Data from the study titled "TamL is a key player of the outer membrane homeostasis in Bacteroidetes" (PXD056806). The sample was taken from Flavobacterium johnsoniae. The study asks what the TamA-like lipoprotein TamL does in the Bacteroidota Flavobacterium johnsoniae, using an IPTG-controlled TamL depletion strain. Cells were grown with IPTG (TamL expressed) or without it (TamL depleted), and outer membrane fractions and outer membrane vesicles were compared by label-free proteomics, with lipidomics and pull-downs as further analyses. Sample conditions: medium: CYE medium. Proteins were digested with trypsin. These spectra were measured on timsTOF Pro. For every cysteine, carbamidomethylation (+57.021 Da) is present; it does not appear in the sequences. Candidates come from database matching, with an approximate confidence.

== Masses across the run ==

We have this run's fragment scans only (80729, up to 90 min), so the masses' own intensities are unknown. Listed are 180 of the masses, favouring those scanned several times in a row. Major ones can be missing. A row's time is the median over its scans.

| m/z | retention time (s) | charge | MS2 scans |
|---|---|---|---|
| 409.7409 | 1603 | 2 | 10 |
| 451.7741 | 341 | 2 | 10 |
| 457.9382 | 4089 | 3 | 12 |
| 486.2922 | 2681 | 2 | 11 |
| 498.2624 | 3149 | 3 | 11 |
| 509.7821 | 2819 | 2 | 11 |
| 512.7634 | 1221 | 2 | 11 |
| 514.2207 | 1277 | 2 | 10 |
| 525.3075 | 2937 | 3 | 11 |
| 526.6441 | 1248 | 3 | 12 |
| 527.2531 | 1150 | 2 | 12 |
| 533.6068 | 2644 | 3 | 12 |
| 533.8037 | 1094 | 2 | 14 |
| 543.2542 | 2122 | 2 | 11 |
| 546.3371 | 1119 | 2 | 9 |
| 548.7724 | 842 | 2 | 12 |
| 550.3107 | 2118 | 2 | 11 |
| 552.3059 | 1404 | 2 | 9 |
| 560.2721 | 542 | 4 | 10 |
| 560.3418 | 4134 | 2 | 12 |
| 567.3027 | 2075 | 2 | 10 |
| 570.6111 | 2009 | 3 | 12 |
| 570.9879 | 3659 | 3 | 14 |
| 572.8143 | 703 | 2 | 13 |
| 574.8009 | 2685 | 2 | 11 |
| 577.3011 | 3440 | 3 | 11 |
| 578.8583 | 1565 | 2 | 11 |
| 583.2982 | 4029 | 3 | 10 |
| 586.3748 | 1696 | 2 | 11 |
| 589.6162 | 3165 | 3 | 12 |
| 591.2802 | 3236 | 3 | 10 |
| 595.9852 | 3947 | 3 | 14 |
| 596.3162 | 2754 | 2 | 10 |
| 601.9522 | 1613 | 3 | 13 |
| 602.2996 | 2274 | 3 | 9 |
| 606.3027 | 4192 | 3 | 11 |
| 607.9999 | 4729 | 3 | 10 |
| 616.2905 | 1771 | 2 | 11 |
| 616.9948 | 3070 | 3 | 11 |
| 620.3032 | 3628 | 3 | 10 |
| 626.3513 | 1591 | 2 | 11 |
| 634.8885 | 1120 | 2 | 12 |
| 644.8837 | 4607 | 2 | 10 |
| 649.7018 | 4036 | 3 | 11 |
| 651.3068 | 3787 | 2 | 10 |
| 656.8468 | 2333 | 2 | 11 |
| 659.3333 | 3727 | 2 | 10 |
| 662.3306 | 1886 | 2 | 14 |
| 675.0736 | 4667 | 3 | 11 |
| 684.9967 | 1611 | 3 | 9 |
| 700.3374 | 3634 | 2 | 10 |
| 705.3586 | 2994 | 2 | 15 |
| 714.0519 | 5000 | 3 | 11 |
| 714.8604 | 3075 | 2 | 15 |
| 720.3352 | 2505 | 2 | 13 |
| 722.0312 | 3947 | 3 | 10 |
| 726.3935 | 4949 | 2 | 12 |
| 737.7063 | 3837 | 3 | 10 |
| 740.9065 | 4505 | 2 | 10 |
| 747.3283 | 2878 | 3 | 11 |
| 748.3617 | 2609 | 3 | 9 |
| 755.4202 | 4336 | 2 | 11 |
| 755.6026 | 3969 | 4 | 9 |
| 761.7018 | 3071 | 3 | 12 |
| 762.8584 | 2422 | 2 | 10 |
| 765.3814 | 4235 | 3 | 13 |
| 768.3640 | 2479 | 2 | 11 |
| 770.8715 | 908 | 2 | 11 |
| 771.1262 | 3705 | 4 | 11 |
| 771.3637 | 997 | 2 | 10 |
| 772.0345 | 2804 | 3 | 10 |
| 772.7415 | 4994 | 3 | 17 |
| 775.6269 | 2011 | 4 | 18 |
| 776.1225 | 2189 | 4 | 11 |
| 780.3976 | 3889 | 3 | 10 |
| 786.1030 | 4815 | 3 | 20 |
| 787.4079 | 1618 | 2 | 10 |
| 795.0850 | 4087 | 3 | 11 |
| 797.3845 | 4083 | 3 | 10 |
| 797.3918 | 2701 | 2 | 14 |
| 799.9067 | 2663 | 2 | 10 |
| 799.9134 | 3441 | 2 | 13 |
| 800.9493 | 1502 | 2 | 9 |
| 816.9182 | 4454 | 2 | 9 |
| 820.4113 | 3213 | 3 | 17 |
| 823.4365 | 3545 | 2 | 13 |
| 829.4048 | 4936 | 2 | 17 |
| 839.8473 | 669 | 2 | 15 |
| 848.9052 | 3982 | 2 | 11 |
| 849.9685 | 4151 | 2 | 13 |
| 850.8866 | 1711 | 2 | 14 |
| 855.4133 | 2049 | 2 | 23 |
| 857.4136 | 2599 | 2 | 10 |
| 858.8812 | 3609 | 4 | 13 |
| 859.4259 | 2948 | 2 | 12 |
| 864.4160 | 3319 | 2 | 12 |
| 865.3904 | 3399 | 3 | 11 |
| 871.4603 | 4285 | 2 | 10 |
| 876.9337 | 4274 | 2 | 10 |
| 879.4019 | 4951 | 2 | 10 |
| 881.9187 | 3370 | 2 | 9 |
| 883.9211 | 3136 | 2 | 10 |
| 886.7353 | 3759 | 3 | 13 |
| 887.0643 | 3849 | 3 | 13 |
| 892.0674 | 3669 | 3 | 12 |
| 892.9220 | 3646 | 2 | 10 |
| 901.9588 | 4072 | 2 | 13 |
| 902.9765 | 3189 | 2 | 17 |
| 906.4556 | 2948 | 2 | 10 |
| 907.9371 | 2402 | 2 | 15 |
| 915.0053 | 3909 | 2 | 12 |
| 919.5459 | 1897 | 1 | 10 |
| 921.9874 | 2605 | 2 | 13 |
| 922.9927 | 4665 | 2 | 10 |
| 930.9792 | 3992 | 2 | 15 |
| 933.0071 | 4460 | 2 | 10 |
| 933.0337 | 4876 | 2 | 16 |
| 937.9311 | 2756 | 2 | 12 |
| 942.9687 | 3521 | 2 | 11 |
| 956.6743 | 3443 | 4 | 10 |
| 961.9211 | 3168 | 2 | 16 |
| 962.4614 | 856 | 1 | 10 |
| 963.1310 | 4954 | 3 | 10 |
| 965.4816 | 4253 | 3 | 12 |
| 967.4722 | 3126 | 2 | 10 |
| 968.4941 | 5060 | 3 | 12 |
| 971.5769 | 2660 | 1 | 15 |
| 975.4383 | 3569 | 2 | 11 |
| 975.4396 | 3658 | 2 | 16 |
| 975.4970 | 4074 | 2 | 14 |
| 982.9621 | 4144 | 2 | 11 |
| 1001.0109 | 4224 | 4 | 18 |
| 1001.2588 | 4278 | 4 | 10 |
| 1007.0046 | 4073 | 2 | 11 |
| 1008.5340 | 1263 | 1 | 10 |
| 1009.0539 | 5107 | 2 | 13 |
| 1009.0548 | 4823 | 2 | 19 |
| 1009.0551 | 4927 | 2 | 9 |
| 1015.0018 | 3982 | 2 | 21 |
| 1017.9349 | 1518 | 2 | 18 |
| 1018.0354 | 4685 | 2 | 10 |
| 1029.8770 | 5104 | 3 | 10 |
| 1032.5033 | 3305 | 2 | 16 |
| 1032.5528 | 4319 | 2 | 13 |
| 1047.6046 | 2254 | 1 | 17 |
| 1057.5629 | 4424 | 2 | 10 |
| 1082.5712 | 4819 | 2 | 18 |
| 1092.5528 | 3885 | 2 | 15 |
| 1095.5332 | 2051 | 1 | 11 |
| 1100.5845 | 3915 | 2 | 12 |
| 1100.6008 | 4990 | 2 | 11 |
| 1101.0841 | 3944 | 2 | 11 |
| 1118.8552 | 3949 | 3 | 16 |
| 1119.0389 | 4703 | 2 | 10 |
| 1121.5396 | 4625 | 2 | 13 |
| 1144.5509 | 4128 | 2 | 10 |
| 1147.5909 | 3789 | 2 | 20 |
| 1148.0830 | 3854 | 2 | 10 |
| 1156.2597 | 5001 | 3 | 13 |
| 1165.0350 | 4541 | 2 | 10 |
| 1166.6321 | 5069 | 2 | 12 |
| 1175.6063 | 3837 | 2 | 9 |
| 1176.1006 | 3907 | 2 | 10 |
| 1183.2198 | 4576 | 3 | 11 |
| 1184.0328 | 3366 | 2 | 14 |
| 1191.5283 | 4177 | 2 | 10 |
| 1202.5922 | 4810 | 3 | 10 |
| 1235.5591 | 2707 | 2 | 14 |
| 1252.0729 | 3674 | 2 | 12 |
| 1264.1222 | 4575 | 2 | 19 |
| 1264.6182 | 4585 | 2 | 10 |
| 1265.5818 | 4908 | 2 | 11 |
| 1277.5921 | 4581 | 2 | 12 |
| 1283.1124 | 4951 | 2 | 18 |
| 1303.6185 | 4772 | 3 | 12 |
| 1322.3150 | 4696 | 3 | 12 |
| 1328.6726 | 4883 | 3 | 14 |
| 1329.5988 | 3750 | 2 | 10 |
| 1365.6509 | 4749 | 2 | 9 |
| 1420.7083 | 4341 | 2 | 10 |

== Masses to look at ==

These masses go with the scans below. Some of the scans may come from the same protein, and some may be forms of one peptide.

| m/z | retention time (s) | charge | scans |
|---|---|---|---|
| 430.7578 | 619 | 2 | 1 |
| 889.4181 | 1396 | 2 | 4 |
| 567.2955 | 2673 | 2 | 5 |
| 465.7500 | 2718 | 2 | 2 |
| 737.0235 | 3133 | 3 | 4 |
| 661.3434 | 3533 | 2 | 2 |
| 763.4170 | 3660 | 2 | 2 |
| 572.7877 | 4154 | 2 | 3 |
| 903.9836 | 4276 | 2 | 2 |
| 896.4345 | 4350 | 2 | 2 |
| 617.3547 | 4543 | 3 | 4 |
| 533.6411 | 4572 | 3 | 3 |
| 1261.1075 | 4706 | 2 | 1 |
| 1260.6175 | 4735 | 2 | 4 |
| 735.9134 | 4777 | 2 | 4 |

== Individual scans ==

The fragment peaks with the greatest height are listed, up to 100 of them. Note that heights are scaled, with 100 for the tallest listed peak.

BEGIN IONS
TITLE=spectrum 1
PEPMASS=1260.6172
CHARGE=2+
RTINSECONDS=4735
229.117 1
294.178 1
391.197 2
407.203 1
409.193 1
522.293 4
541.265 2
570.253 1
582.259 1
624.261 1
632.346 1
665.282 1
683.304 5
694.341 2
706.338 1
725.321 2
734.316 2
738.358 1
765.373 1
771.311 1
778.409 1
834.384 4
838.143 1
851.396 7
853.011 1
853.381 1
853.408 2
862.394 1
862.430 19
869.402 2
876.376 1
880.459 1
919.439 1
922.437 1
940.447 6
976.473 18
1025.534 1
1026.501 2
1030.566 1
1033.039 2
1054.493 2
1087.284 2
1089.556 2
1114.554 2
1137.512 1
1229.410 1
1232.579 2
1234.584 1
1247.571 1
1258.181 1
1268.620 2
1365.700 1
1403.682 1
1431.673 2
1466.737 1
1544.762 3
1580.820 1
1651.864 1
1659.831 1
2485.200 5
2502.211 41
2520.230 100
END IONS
Marked peaks: y2+ +FK at 294.178; y4+ +LD at 522.293; y6+ +GD at 694.341; y7+ +A at 765.373; y8+ +P at 862.430; y9+ +N at 976.473; y10+ +L at 1089.556; y12+ +IY at 1365.700; y13+ +T at 1466.737; y14+ +N at 1580.820; y15+ +A at 1651.864; y19++ at 1033.039; y20++ +Y at 1114.554; b5+ at 683.304; b7+ +SV at 869.402; b8+ +A at 940.447; b9+ +N at 1054.493; b11+ +TI at 1268.620; b12+ +Y at 1431.673; b13+ +L at 1544.762; y3-H2O+ at 391.197; b5-H2O+ at 665.282; b7-H2O+ at 851.396; b8-H2O+ at 922.437; b10-H2O+ at 1137.512; a12+ at 1403.682; precursor+ at 2520.230
Top candidate: EYYLNSVANTIYLNPAGDLDFK
Estimated probability: 99%

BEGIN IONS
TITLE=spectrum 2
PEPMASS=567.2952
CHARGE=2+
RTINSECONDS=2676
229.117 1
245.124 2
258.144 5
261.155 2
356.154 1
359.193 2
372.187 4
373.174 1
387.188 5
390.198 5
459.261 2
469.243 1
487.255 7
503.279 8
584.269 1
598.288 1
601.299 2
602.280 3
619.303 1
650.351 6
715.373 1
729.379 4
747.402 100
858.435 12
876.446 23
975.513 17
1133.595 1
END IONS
Marked peaks: y2+ +NK at 261.155; y3+ +E at 390.198; y4+ +L at 503.279; y5+ +F at 650.351; y6+ +P at 747.402; y7+ +E at 876.446; y8+ +V at 975.513; b3+ +SAV at 258.144; b4+ +E at 387.188; y3-H2O+ at 372.187; y3-NH3+ at 373.174; y7-H2O+ at 858.435; a4+ at 359.193; int VE at 229.117; int EPFL at 487.255; int PFLEN at 601.299
Top candidate: SAVEPFLENK
Estimated probability: 99%

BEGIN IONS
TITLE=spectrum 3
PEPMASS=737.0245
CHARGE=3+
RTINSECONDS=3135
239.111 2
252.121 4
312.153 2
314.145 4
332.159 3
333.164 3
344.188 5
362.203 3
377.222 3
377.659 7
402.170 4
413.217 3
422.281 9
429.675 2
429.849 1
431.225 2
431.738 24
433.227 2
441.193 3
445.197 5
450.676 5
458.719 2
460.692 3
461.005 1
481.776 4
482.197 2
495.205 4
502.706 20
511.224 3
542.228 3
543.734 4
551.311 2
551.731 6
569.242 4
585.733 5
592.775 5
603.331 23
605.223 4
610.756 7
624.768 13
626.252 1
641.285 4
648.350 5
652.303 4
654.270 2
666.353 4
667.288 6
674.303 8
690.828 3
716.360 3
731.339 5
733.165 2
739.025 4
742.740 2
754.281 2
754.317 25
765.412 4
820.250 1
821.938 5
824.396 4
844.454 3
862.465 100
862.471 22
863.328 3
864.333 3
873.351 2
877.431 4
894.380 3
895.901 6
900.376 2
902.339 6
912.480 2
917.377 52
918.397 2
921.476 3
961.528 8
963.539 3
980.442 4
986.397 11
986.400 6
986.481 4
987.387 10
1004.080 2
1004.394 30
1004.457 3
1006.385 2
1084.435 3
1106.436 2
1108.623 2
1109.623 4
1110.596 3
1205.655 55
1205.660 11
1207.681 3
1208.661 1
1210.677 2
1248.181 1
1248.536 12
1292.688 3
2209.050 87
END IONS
Marked peaks: y3+ +KFK at 422.281; y4+ +E at 551.311; y5+ +D at 666.353; y6+ +V at 765.412; y7+ +P at 862.465; y7++ at 431.738; y8+ +V at 961.528; y9+ +F at 1108.623; y10+ +P at 1205.655; y10++ at 603.331; y11+ +S at 1292.688; b2+ +TH at 239.111; b4+ +EN at 482.197; b5+ +S at 569.242; b7+ +AN at 754.317; b7++ at 377.659; b8+ +Y at 917.377; b9+ +S at 1004.394; b9++ at 502.706; b11+ +PF at 1248.536; b11++ at 624.768; b12++ +V at 674.303; b16++ at 894.380; y7-H2O+ at 844.454; b8-NH3++ at 450.676; b9-H2O+ at 986.397; b9-NH3+ at 987.387; b10-NH3+ at 1084.435; b10-H2O++ at 542.228; precursor-NH3+++ at 731.339; precursor+ at 2209.050; int PVD at 312.153; int SPF at 332.159; int SPFV at 431.225; int PVDEKF at 716.360
Top candidate: THENSANYSPFVPVDEKFK
Estimated probability: 99%

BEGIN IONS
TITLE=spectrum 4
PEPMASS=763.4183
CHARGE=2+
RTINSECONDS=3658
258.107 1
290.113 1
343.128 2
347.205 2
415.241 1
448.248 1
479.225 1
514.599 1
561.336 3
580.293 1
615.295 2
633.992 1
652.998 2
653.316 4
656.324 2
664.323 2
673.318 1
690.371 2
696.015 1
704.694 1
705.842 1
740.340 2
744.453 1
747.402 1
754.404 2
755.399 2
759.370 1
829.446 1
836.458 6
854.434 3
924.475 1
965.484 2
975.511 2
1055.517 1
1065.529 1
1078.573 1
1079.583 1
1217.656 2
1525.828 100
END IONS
Marked peaks: y7+ at 836.458; y8+ +E at 965.484; y9+ +L at 1078.573; b3+ +KAF at 347.205; b4+ +T at 448.248; b5+ +L at 561.336; b6+ +E at 690.371; b7+ +G at 747.402; b9+ +VE at 975.511; b8-NH3+ at 829.446; precursor-H2O++ at 754.404; y9+ isotope at 1079.583
Top candidate: KAFTLEGVEQIYK
Estimated probability: 90%

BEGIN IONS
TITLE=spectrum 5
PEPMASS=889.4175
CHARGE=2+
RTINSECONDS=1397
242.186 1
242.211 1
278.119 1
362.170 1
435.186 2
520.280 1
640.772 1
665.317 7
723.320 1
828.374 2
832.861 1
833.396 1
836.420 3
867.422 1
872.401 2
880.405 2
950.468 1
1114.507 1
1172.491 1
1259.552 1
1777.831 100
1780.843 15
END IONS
Marked peaks: y5+ at 665.317; y6+ +Y at 828.374; y13++ at 832.861; b2+ +IK at 242.186; b4+ +DY at 520.280; b7+ +STQ at 836.420; b8+ +N at 950.468; precursor-H2O++ at 880.405; precursor+ at 1777.831
Top candidate: IKDYSTQNYPEYEK
Estimated probability: 90%

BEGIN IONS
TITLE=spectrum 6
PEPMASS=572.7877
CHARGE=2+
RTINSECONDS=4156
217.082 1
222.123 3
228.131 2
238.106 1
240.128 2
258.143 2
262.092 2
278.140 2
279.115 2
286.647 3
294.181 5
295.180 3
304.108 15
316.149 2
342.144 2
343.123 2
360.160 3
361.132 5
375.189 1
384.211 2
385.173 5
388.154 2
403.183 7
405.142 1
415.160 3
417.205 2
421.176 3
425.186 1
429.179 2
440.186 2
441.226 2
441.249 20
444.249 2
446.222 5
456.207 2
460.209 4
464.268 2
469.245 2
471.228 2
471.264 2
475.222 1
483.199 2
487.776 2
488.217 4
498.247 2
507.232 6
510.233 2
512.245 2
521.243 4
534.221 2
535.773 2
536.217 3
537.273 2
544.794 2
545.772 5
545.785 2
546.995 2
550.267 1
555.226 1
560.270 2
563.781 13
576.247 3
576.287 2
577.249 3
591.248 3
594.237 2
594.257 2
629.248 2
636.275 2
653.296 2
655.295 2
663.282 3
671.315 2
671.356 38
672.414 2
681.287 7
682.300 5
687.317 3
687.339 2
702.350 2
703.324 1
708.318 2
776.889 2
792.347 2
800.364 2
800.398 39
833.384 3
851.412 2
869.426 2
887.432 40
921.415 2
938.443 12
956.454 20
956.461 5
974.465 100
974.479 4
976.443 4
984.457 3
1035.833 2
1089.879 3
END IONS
Marked peaks: y2+ +FK at 294.181; y3+ +F at 441.249; y5+ +VM at 671.356; y6+ +E at 800.398; y7+ +S at 887.432; y8+ +S at 974.465; b3+ +GLS at 258.143; y7-H2O+ at 869.426; y8-H2O+ at 956.454; b5-H2O+ at 456.207; b8-H2O+ at 833.384; precursor-H2O++ at 563.781; int SE at 217.082; int MF at 279.115; int SEV at 316.149; int EVM at 360.160; int SSEV at 403.183
Top candidate: GLSSEVMFFK
Estimated probability: 99%

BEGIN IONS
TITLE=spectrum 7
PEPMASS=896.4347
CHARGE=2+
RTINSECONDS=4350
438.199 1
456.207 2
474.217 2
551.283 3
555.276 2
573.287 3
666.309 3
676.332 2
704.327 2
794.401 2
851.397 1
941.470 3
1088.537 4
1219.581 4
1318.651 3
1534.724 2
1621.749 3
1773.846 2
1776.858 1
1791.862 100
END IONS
Compared with scan 6, this peptide measures about 647.29 Da heavier. Shifted by that mass: that scan's y2+ to 941.470 (y7+ here), y3+ to 1088.537 (y8+ here), y5+ to 1318.651 (y10+ here), y7+ to 1534.724 (y12+ here), y8+ to 1621.749 (y13+ here).
Marked peaks: y4+ at 551.283; y5+ +D at 666.309; y6+ +K at 794.401; y7+ +F at 941.470; y8+ +F at 1088.537; y9+ +M at 1219.581; y10+ +V at 1318.651; y12+ +SE at 1534.724; y13+ +S at 1621.749; b5+ at 474.217; b6+ +V at 573.287; b7+ +M at 704.327; b8+ +F at 851.397; b5-H2O+ at 456.207; b6-H2O+ at 555.276; a7+ at 676.332; precursor+ at 1791.862
Top candidate: GLSSEVMFFKDFQEK
Estimated probability: 99%

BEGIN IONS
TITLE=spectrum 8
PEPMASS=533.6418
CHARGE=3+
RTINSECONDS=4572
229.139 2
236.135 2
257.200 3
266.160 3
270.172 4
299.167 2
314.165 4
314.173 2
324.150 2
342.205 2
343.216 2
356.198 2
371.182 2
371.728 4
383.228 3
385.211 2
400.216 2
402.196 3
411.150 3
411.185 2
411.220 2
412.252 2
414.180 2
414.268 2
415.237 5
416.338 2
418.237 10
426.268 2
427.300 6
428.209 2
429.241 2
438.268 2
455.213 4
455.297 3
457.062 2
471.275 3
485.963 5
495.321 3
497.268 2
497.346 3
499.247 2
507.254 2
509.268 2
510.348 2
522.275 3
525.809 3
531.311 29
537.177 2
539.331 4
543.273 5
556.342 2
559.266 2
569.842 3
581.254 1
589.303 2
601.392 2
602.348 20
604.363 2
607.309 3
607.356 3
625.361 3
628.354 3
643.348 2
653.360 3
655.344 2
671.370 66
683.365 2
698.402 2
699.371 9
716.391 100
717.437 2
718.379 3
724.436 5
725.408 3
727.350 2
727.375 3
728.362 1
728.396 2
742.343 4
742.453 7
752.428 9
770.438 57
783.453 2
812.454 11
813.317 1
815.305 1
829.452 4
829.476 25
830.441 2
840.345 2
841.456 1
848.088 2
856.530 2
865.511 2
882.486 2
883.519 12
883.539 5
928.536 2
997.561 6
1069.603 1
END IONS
Marked peaks: y5+ at 531.311; y5++ at 266.160; y6+ +A at 602.348; y7+ +N at 716.391; y8+ +I at 829.476; y8++ at 415.237; y9+ +V at 928.536; b5+ at 455.297; b6+ +T at 556.342; b7+ +D at 671.370; b8+ +V at 770.438; b9+ +I at 883.519; b10+ +N at 997.561; y4-H2O+ at 400.216; y7-NH3+ at 699.371; y8-NH3+ at 812.454; y14-H2O++ at 698.402; b5-NH3+ at 438.268; b7-H2O+ at 653.360; b8-H2O+ at 752.428; b9-H2O+ at 865.511; b15-NH3++ at 718.379; a3+ at 257.200; a5+ at 427.300; int INAI at 412.252
Top candidate: KGVGLTDVINAIEAAK
Estimated probability: 99%

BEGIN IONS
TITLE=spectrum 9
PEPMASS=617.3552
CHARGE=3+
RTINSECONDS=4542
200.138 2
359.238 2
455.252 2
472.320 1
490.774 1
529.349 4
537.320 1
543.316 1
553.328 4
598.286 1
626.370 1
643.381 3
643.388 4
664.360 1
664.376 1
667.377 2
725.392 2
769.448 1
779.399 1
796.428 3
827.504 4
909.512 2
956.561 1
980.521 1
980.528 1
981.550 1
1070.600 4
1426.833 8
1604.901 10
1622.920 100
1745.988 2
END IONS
Marked peaks: y3+ +LAR at 359.238; y4+ +L at 472.320; y5+ +G at 529.349; y6+ +N at 643.388; y8+ +IA at 827.504; y9+ +E at 956.561; y10+ +N at 1070.600; y15+ at 1622.920; b6+ at 667.377; b15+ at 1604.901; y6-NH3+ at 626.370; a2+ at 200.138
Top candidate: NIPVDKLNEIANGLLAR
Estimated probability: 99%

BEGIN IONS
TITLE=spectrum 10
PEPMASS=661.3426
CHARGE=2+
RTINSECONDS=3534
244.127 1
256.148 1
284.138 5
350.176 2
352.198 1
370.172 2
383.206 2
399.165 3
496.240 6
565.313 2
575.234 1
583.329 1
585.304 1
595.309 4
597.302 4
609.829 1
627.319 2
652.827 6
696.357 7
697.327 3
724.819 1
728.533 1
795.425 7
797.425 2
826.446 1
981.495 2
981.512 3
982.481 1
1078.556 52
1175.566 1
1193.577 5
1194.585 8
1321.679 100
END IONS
Marked peaks: y4+ at 496.240; y5+ +V at 595.309; y6+ +T at 696.357; y7+ +V at 795.425; y8+ +W at 981.512; y9+ +P at 1078.556; y10+ +D at 1193.577; b2+ +KD at 244.127; b7+ at 826.446; b10+ +FSD at 1175.566; precursor-NH3++ at 652.827; precursor+ at 1321.679; int PW at 284.138; int PWV at 383.206; int DPW at 399.165; y10+ isotope at 1194.585
Top candidate: KDPWVTVFSDK
Estimated probability: 99%

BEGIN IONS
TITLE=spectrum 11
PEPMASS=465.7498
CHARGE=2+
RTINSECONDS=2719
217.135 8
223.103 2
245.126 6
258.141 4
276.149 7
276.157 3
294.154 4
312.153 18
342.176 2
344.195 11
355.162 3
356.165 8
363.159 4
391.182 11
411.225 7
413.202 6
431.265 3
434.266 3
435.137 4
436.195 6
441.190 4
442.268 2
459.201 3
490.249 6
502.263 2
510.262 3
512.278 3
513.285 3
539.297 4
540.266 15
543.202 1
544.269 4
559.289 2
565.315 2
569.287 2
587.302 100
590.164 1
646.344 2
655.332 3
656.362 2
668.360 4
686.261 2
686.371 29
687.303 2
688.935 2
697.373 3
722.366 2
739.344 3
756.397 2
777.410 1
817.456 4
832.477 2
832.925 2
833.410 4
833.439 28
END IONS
Marked peaks: y2+ +EK at 276.157; y3+ +D at 391.182; y4+ +V at 490.249; y5+ +P at 587.302; y5++ at 294.154; y6+ +V at 686.371; y7+ +F at 833.439; b2+ +PF at 245.126; b3+ +V at 344.195; b6+ +PVD at 655.332; y2-H2O+ at 258.141; y5-H2O+ at 569.287; y6-H2O+ at 668.360; a2+ at 217.135; int PVD at 312.153; int VPVD at 411.225
Top candidate: PFVPVDEK
Estimated probability: 99%

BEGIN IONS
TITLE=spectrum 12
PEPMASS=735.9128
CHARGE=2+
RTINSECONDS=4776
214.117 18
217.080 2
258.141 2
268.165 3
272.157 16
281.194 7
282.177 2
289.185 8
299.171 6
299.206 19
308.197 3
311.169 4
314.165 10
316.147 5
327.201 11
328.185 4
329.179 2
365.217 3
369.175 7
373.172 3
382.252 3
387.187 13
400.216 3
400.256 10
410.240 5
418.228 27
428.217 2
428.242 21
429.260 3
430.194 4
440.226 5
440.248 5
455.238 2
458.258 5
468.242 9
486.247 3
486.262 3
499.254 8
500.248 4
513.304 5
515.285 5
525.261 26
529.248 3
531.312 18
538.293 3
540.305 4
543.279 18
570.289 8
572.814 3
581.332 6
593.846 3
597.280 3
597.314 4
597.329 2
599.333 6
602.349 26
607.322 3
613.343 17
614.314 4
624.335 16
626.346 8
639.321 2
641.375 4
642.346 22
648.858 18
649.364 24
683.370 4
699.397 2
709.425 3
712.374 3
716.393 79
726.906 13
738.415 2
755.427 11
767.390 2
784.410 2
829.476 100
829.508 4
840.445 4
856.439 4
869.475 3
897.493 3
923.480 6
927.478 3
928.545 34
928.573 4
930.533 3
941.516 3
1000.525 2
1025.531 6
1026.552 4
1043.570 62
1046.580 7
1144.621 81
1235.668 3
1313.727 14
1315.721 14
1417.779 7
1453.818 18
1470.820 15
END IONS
Against scan 8, this peptide measures about 128.09 Da lighter. The peaks in common include scan 8's y5+, y6+, y7+, y8+ and y9+. Moved by the same mass: that scan's b5+ to 327.201 (b4+ here), b7+ to 543.279 (b6+ here), b8+ to 642.346 (b7+ here), b9+ to 755.427 (b8+ here), b10+ to 869.475 (b9+ here).
Marked peaks: y3+ +AAK at 289.185; y4+ +E at 418.228; y5+ +I at 531.312; y6+ +A at 602.349; y7+ +N at 716.393; y8+ +I at 829.476; y9+ +V at 928.545; y10+ +D at 1043.570; y11+ +T at 1144.621; y11++ at 572.814; b3+ +GVG at 214.117; b4+ +L at 327.201; b6+ +TD at 543.279; b7+ +V at 642.346; b8+ +I at 755.427; b9+ +N at 869.475; y3-NH3+ at 272.157; y4-H2O+ at 400.216; y5-H2O+ at 513.304; y10-NH3+ at 1026.552; y13-H2O++ at 648.858; b5-H2O+ at 410.240; b6-H2O+ at 525.261; b7-H2O+ at 624.335; b10-NH3+ at 923.480; b13-H2O+ at 1235.668; a4+ at 299.206; precursor-H2O++ at 726.906; precursor+ at 1470.820; int TD at 217.080; int INA at 299.171; int TDV at 316.147; int DVI at 328.185; int GLTD at 387.187; y13-H2O++ isotope at 649.364
Top candidate: GVGLTDVINAIEAAK
Estimated probability: 99%

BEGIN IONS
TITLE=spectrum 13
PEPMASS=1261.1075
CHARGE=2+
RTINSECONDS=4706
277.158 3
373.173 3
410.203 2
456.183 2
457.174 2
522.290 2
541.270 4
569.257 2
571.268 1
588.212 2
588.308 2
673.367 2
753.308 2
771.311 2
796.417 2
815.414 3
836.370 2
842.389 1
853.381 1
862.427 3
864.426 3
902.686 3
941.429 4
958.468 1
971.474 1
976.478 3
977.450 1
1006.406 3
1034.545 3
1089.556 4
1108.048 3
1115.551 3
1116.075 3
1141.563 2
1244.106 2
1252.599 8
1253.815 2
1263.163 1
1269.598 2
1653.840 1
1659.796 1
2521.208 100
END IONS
Relative to scan 1, the neutral mass is about 0.98 Da heavier. The peaks in common include that scan's y4+, y8+, y9+ and y10+. Shifted by that mass: that scan's b8+ to 941.429, b11+ to 1269.598.
Marked peaks: y4+ at 522.290; y8+ at 862.427; y9+ +N at 976.478; y10+ +L at 1089.556; y11+ +Y at 1252.599; b3+ +EYY at 456.183; b4+ +L at 569.257; b6+ +N(+0.98)S at 771.311; b8+ +VA at 941.429; b11+ +NTI at 1269.598; b14+ +YLN at 1659.796; y2-NH3+ at 277.158; y9-H2O+ at 958.468; b6-H2O+ at 753.308; precursor+ at 2521.208
Top candidate: EYYLN(+0.98)SVANTIYLNPAGDLDFK
Estimated probability: 85%

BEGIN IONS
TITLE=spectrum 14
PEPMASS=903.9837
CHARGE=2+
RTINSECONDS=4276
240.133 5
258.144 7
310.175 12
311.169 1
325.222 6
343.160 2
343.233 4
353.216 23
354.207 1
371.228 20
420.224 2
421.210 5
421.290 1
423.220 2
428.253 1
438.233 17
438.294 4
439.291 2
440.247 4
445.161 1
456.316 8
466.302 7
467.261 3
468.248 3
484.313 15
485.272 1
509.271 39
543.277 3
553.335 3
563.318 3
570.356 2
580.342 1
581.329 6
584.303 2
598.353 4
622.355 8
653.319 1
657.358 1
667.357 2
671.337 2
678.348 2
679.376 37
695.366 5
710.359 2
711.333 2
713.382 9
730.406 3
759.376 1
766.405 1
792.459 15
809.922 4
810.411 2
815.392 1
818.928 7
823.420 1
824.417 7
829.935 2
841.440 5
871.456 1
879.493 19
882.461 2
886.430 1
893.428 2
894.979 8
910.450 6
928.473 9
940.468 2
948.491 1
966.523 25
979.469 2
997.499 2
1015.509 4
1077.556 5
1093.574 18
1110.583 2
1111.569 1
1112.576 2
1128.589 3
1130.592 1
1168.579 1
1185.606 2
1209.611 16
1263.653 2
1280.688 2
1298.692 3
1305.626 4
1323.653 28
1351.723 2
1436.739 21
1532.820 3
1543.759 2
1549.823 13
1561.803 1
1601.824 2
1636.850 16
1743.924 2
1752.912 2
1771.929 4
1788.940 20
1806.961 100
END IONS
Marked peaks: y2+ +YK at 310.175; y3+ +Q at 438.233; y4+ +A at 509.271; y5+ +L at 622.355; y6+ +G at 679.376; y7+ +L at 792.459; y8+ +S at 879.493; y8++ at 440.247; y9+ +S at 966.523; y11+ +DQ at 1209.611; y12+ +N at 1323.653; y13+ +L at 1436.739; y14+ +I at 1549.823; y15+ +S at 1636.850; y15++ at 818.928; b3+ +GIS at 258.144; b4+ +I at 371.228; b5+ +L at 484.313; b6+ +N at 598.353; b7+ +D at 713.382; b8+ +Q at 841.440; b9+ +S at 928.473; b10+ +S at 1015.509; b11+ +L at 1128.589; b12+ +G at 1185.606; b13+ +L at 1298.692; y3-H2O+ at 420.224; y3-NH3+ at 421.210; y10-NH3+ at 1077.556; y12-H2O++ at 653.319; y13-NH3++ at 710.359; y14-H2O++ at 766.405; y15-H2O++ at 809.922; y15-NH3++ at 810.411; b3-H2O+ at 240.133; b4-H2O+ at 353.216; b5-H2O+ at 466.302; b6-H2O+ at 580.342; b6-NH3+ at 581.329; b7-H2O+ at 695.366; b8-NH3+ at 824.417; b10-H2O+ at 997.499; b11-H2O+ at 1110.583; b11-NH3+ at 1111.569; b12-NH3+ at 1168.579; b13-H2O+ at 1280.688; b14-H2O+ at 1351.723; a4+ at 343.233; a5+ at 456.316; a6+ at 570.356; precursor-H2O++ at 894.979; precursor+ at 1806.961; int LND at 343.160; int SILN at 428.253; b11-NH3+ isotope at 1112.576
Top candidate: GISILNDQSSLGLAQYK
Estimated probability: 99%

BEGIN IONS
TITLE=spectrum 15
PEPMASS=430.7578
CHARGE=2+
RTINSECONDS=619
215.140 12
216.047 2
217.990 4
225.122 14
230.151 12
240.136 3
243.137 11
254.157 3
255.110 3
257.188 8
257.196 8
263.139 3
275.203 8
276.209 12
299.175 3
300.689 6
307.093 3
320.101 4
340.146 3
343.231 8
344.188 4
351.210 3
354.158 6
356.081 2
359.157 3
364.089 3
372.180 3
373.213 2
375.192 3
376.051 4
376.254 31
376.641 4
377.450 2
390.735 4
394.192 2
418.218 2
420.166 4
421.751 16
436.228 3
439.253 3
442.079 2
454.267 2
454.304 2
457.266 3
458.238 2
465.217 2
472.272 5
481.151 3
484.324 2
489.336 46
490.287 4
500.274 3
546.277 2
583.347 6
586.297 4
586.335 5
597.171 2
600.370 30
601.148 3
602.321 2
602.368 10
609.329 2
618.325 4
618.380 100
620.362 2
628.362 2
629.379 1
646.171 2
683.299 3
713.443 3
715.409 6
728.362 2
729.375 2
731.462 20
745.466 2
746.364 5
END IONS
Marked peaks: y2+ +KK at 275.203; y3+ +T at 376.254; y4+ +I at 489.336; y5+ +E at 618.380; y6+ +I at 731.462; b2+ +EI at 243.137; b3+ +E at 372.180; b5+ +IT at 586.297; y2-H2O+ at 257.196; y5-H2O+ at 600.370; y5-H2O++ at 300.689; y6-H2O+ at 713.443; b2-H2O+ at 225.122; a2+ at 215.140; a3+ at 344.188; precursor-H2O++ at 421.751; int TK at 230.151; int ITK at 343.231; int IEIT at 457.266; int EITK at 472.272
Top candidate: EIEITKK
Estimated probability: 95%

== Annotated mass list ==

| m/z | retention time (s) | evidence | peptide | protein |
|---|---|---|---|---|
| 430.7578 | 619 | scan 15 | EIEITKK | Protease-4 (A0A1M5G010) |
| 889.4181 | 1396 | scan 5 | IKDYSTQNYPEYEK | Protease-4 (A0A1M5G010) |
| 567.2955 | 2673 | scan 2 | SAVEPFLENK | Protease-4 (A0A1M5G010) |
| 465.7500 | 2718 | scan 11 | PFVPVDEK | Protease-4 (A0A1M5G010) |
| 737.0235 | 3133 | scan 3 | THENSANYSPFVPVDEKFK | Protease-4 (A0A1M5G010) |
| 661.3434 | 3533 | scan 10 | KDPWVTVFSDK | Protease-4 (A0A1M5G010) |
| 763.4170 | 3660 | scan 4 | KAFTLEGVEQIYK | Protease-4 (A0A1M5G010) |
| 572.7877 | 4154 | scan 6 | GLSSEVMFFK | Protease-4 (A0A1M5G010) |
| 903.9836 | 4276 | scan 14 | GISILNDQSSLGLAQYK | Protease-4 (A0A1M5G010) |
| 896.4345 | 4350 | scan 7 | GLSSEVMFFKDFQEK | Protease-4 (A0A1M5G010) |
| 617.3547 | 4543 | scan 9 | NIPVDKLNEIANGLLAR | Protease-4 (A0A1M5G010) |
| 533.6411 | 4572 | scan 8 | KGVGLTDVINAIEAAK | Protease-4 (A0A1M5G010) |
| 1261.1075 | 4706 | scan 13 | EYYLN(+0.98)SVANTIYLNPAGDLDFK | Protease-4 (A0A1M5G010) |
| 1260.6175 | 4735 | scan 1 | EYYLNSVANTIYLNPAGDLDFK | Protease-4 (A0A1M5G010) |
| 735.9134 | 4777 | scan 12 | GVGLTDVINAIEAAK | Protease-4 (A0A1M5G010) |

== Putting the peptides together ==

- Scans 1, 2, 3, 4, 5, 6, 7, 8, 9, 10, 11, 12, 13, 14 and 15: 14 peptides of Protease-4 (SAMN05444388_101194, A0A1M5G010). These scans cover residues 62-88, 95-111, 138-174, 189-198, 227-243, 364-370, 432-462 and 518-531 of its 585 residues.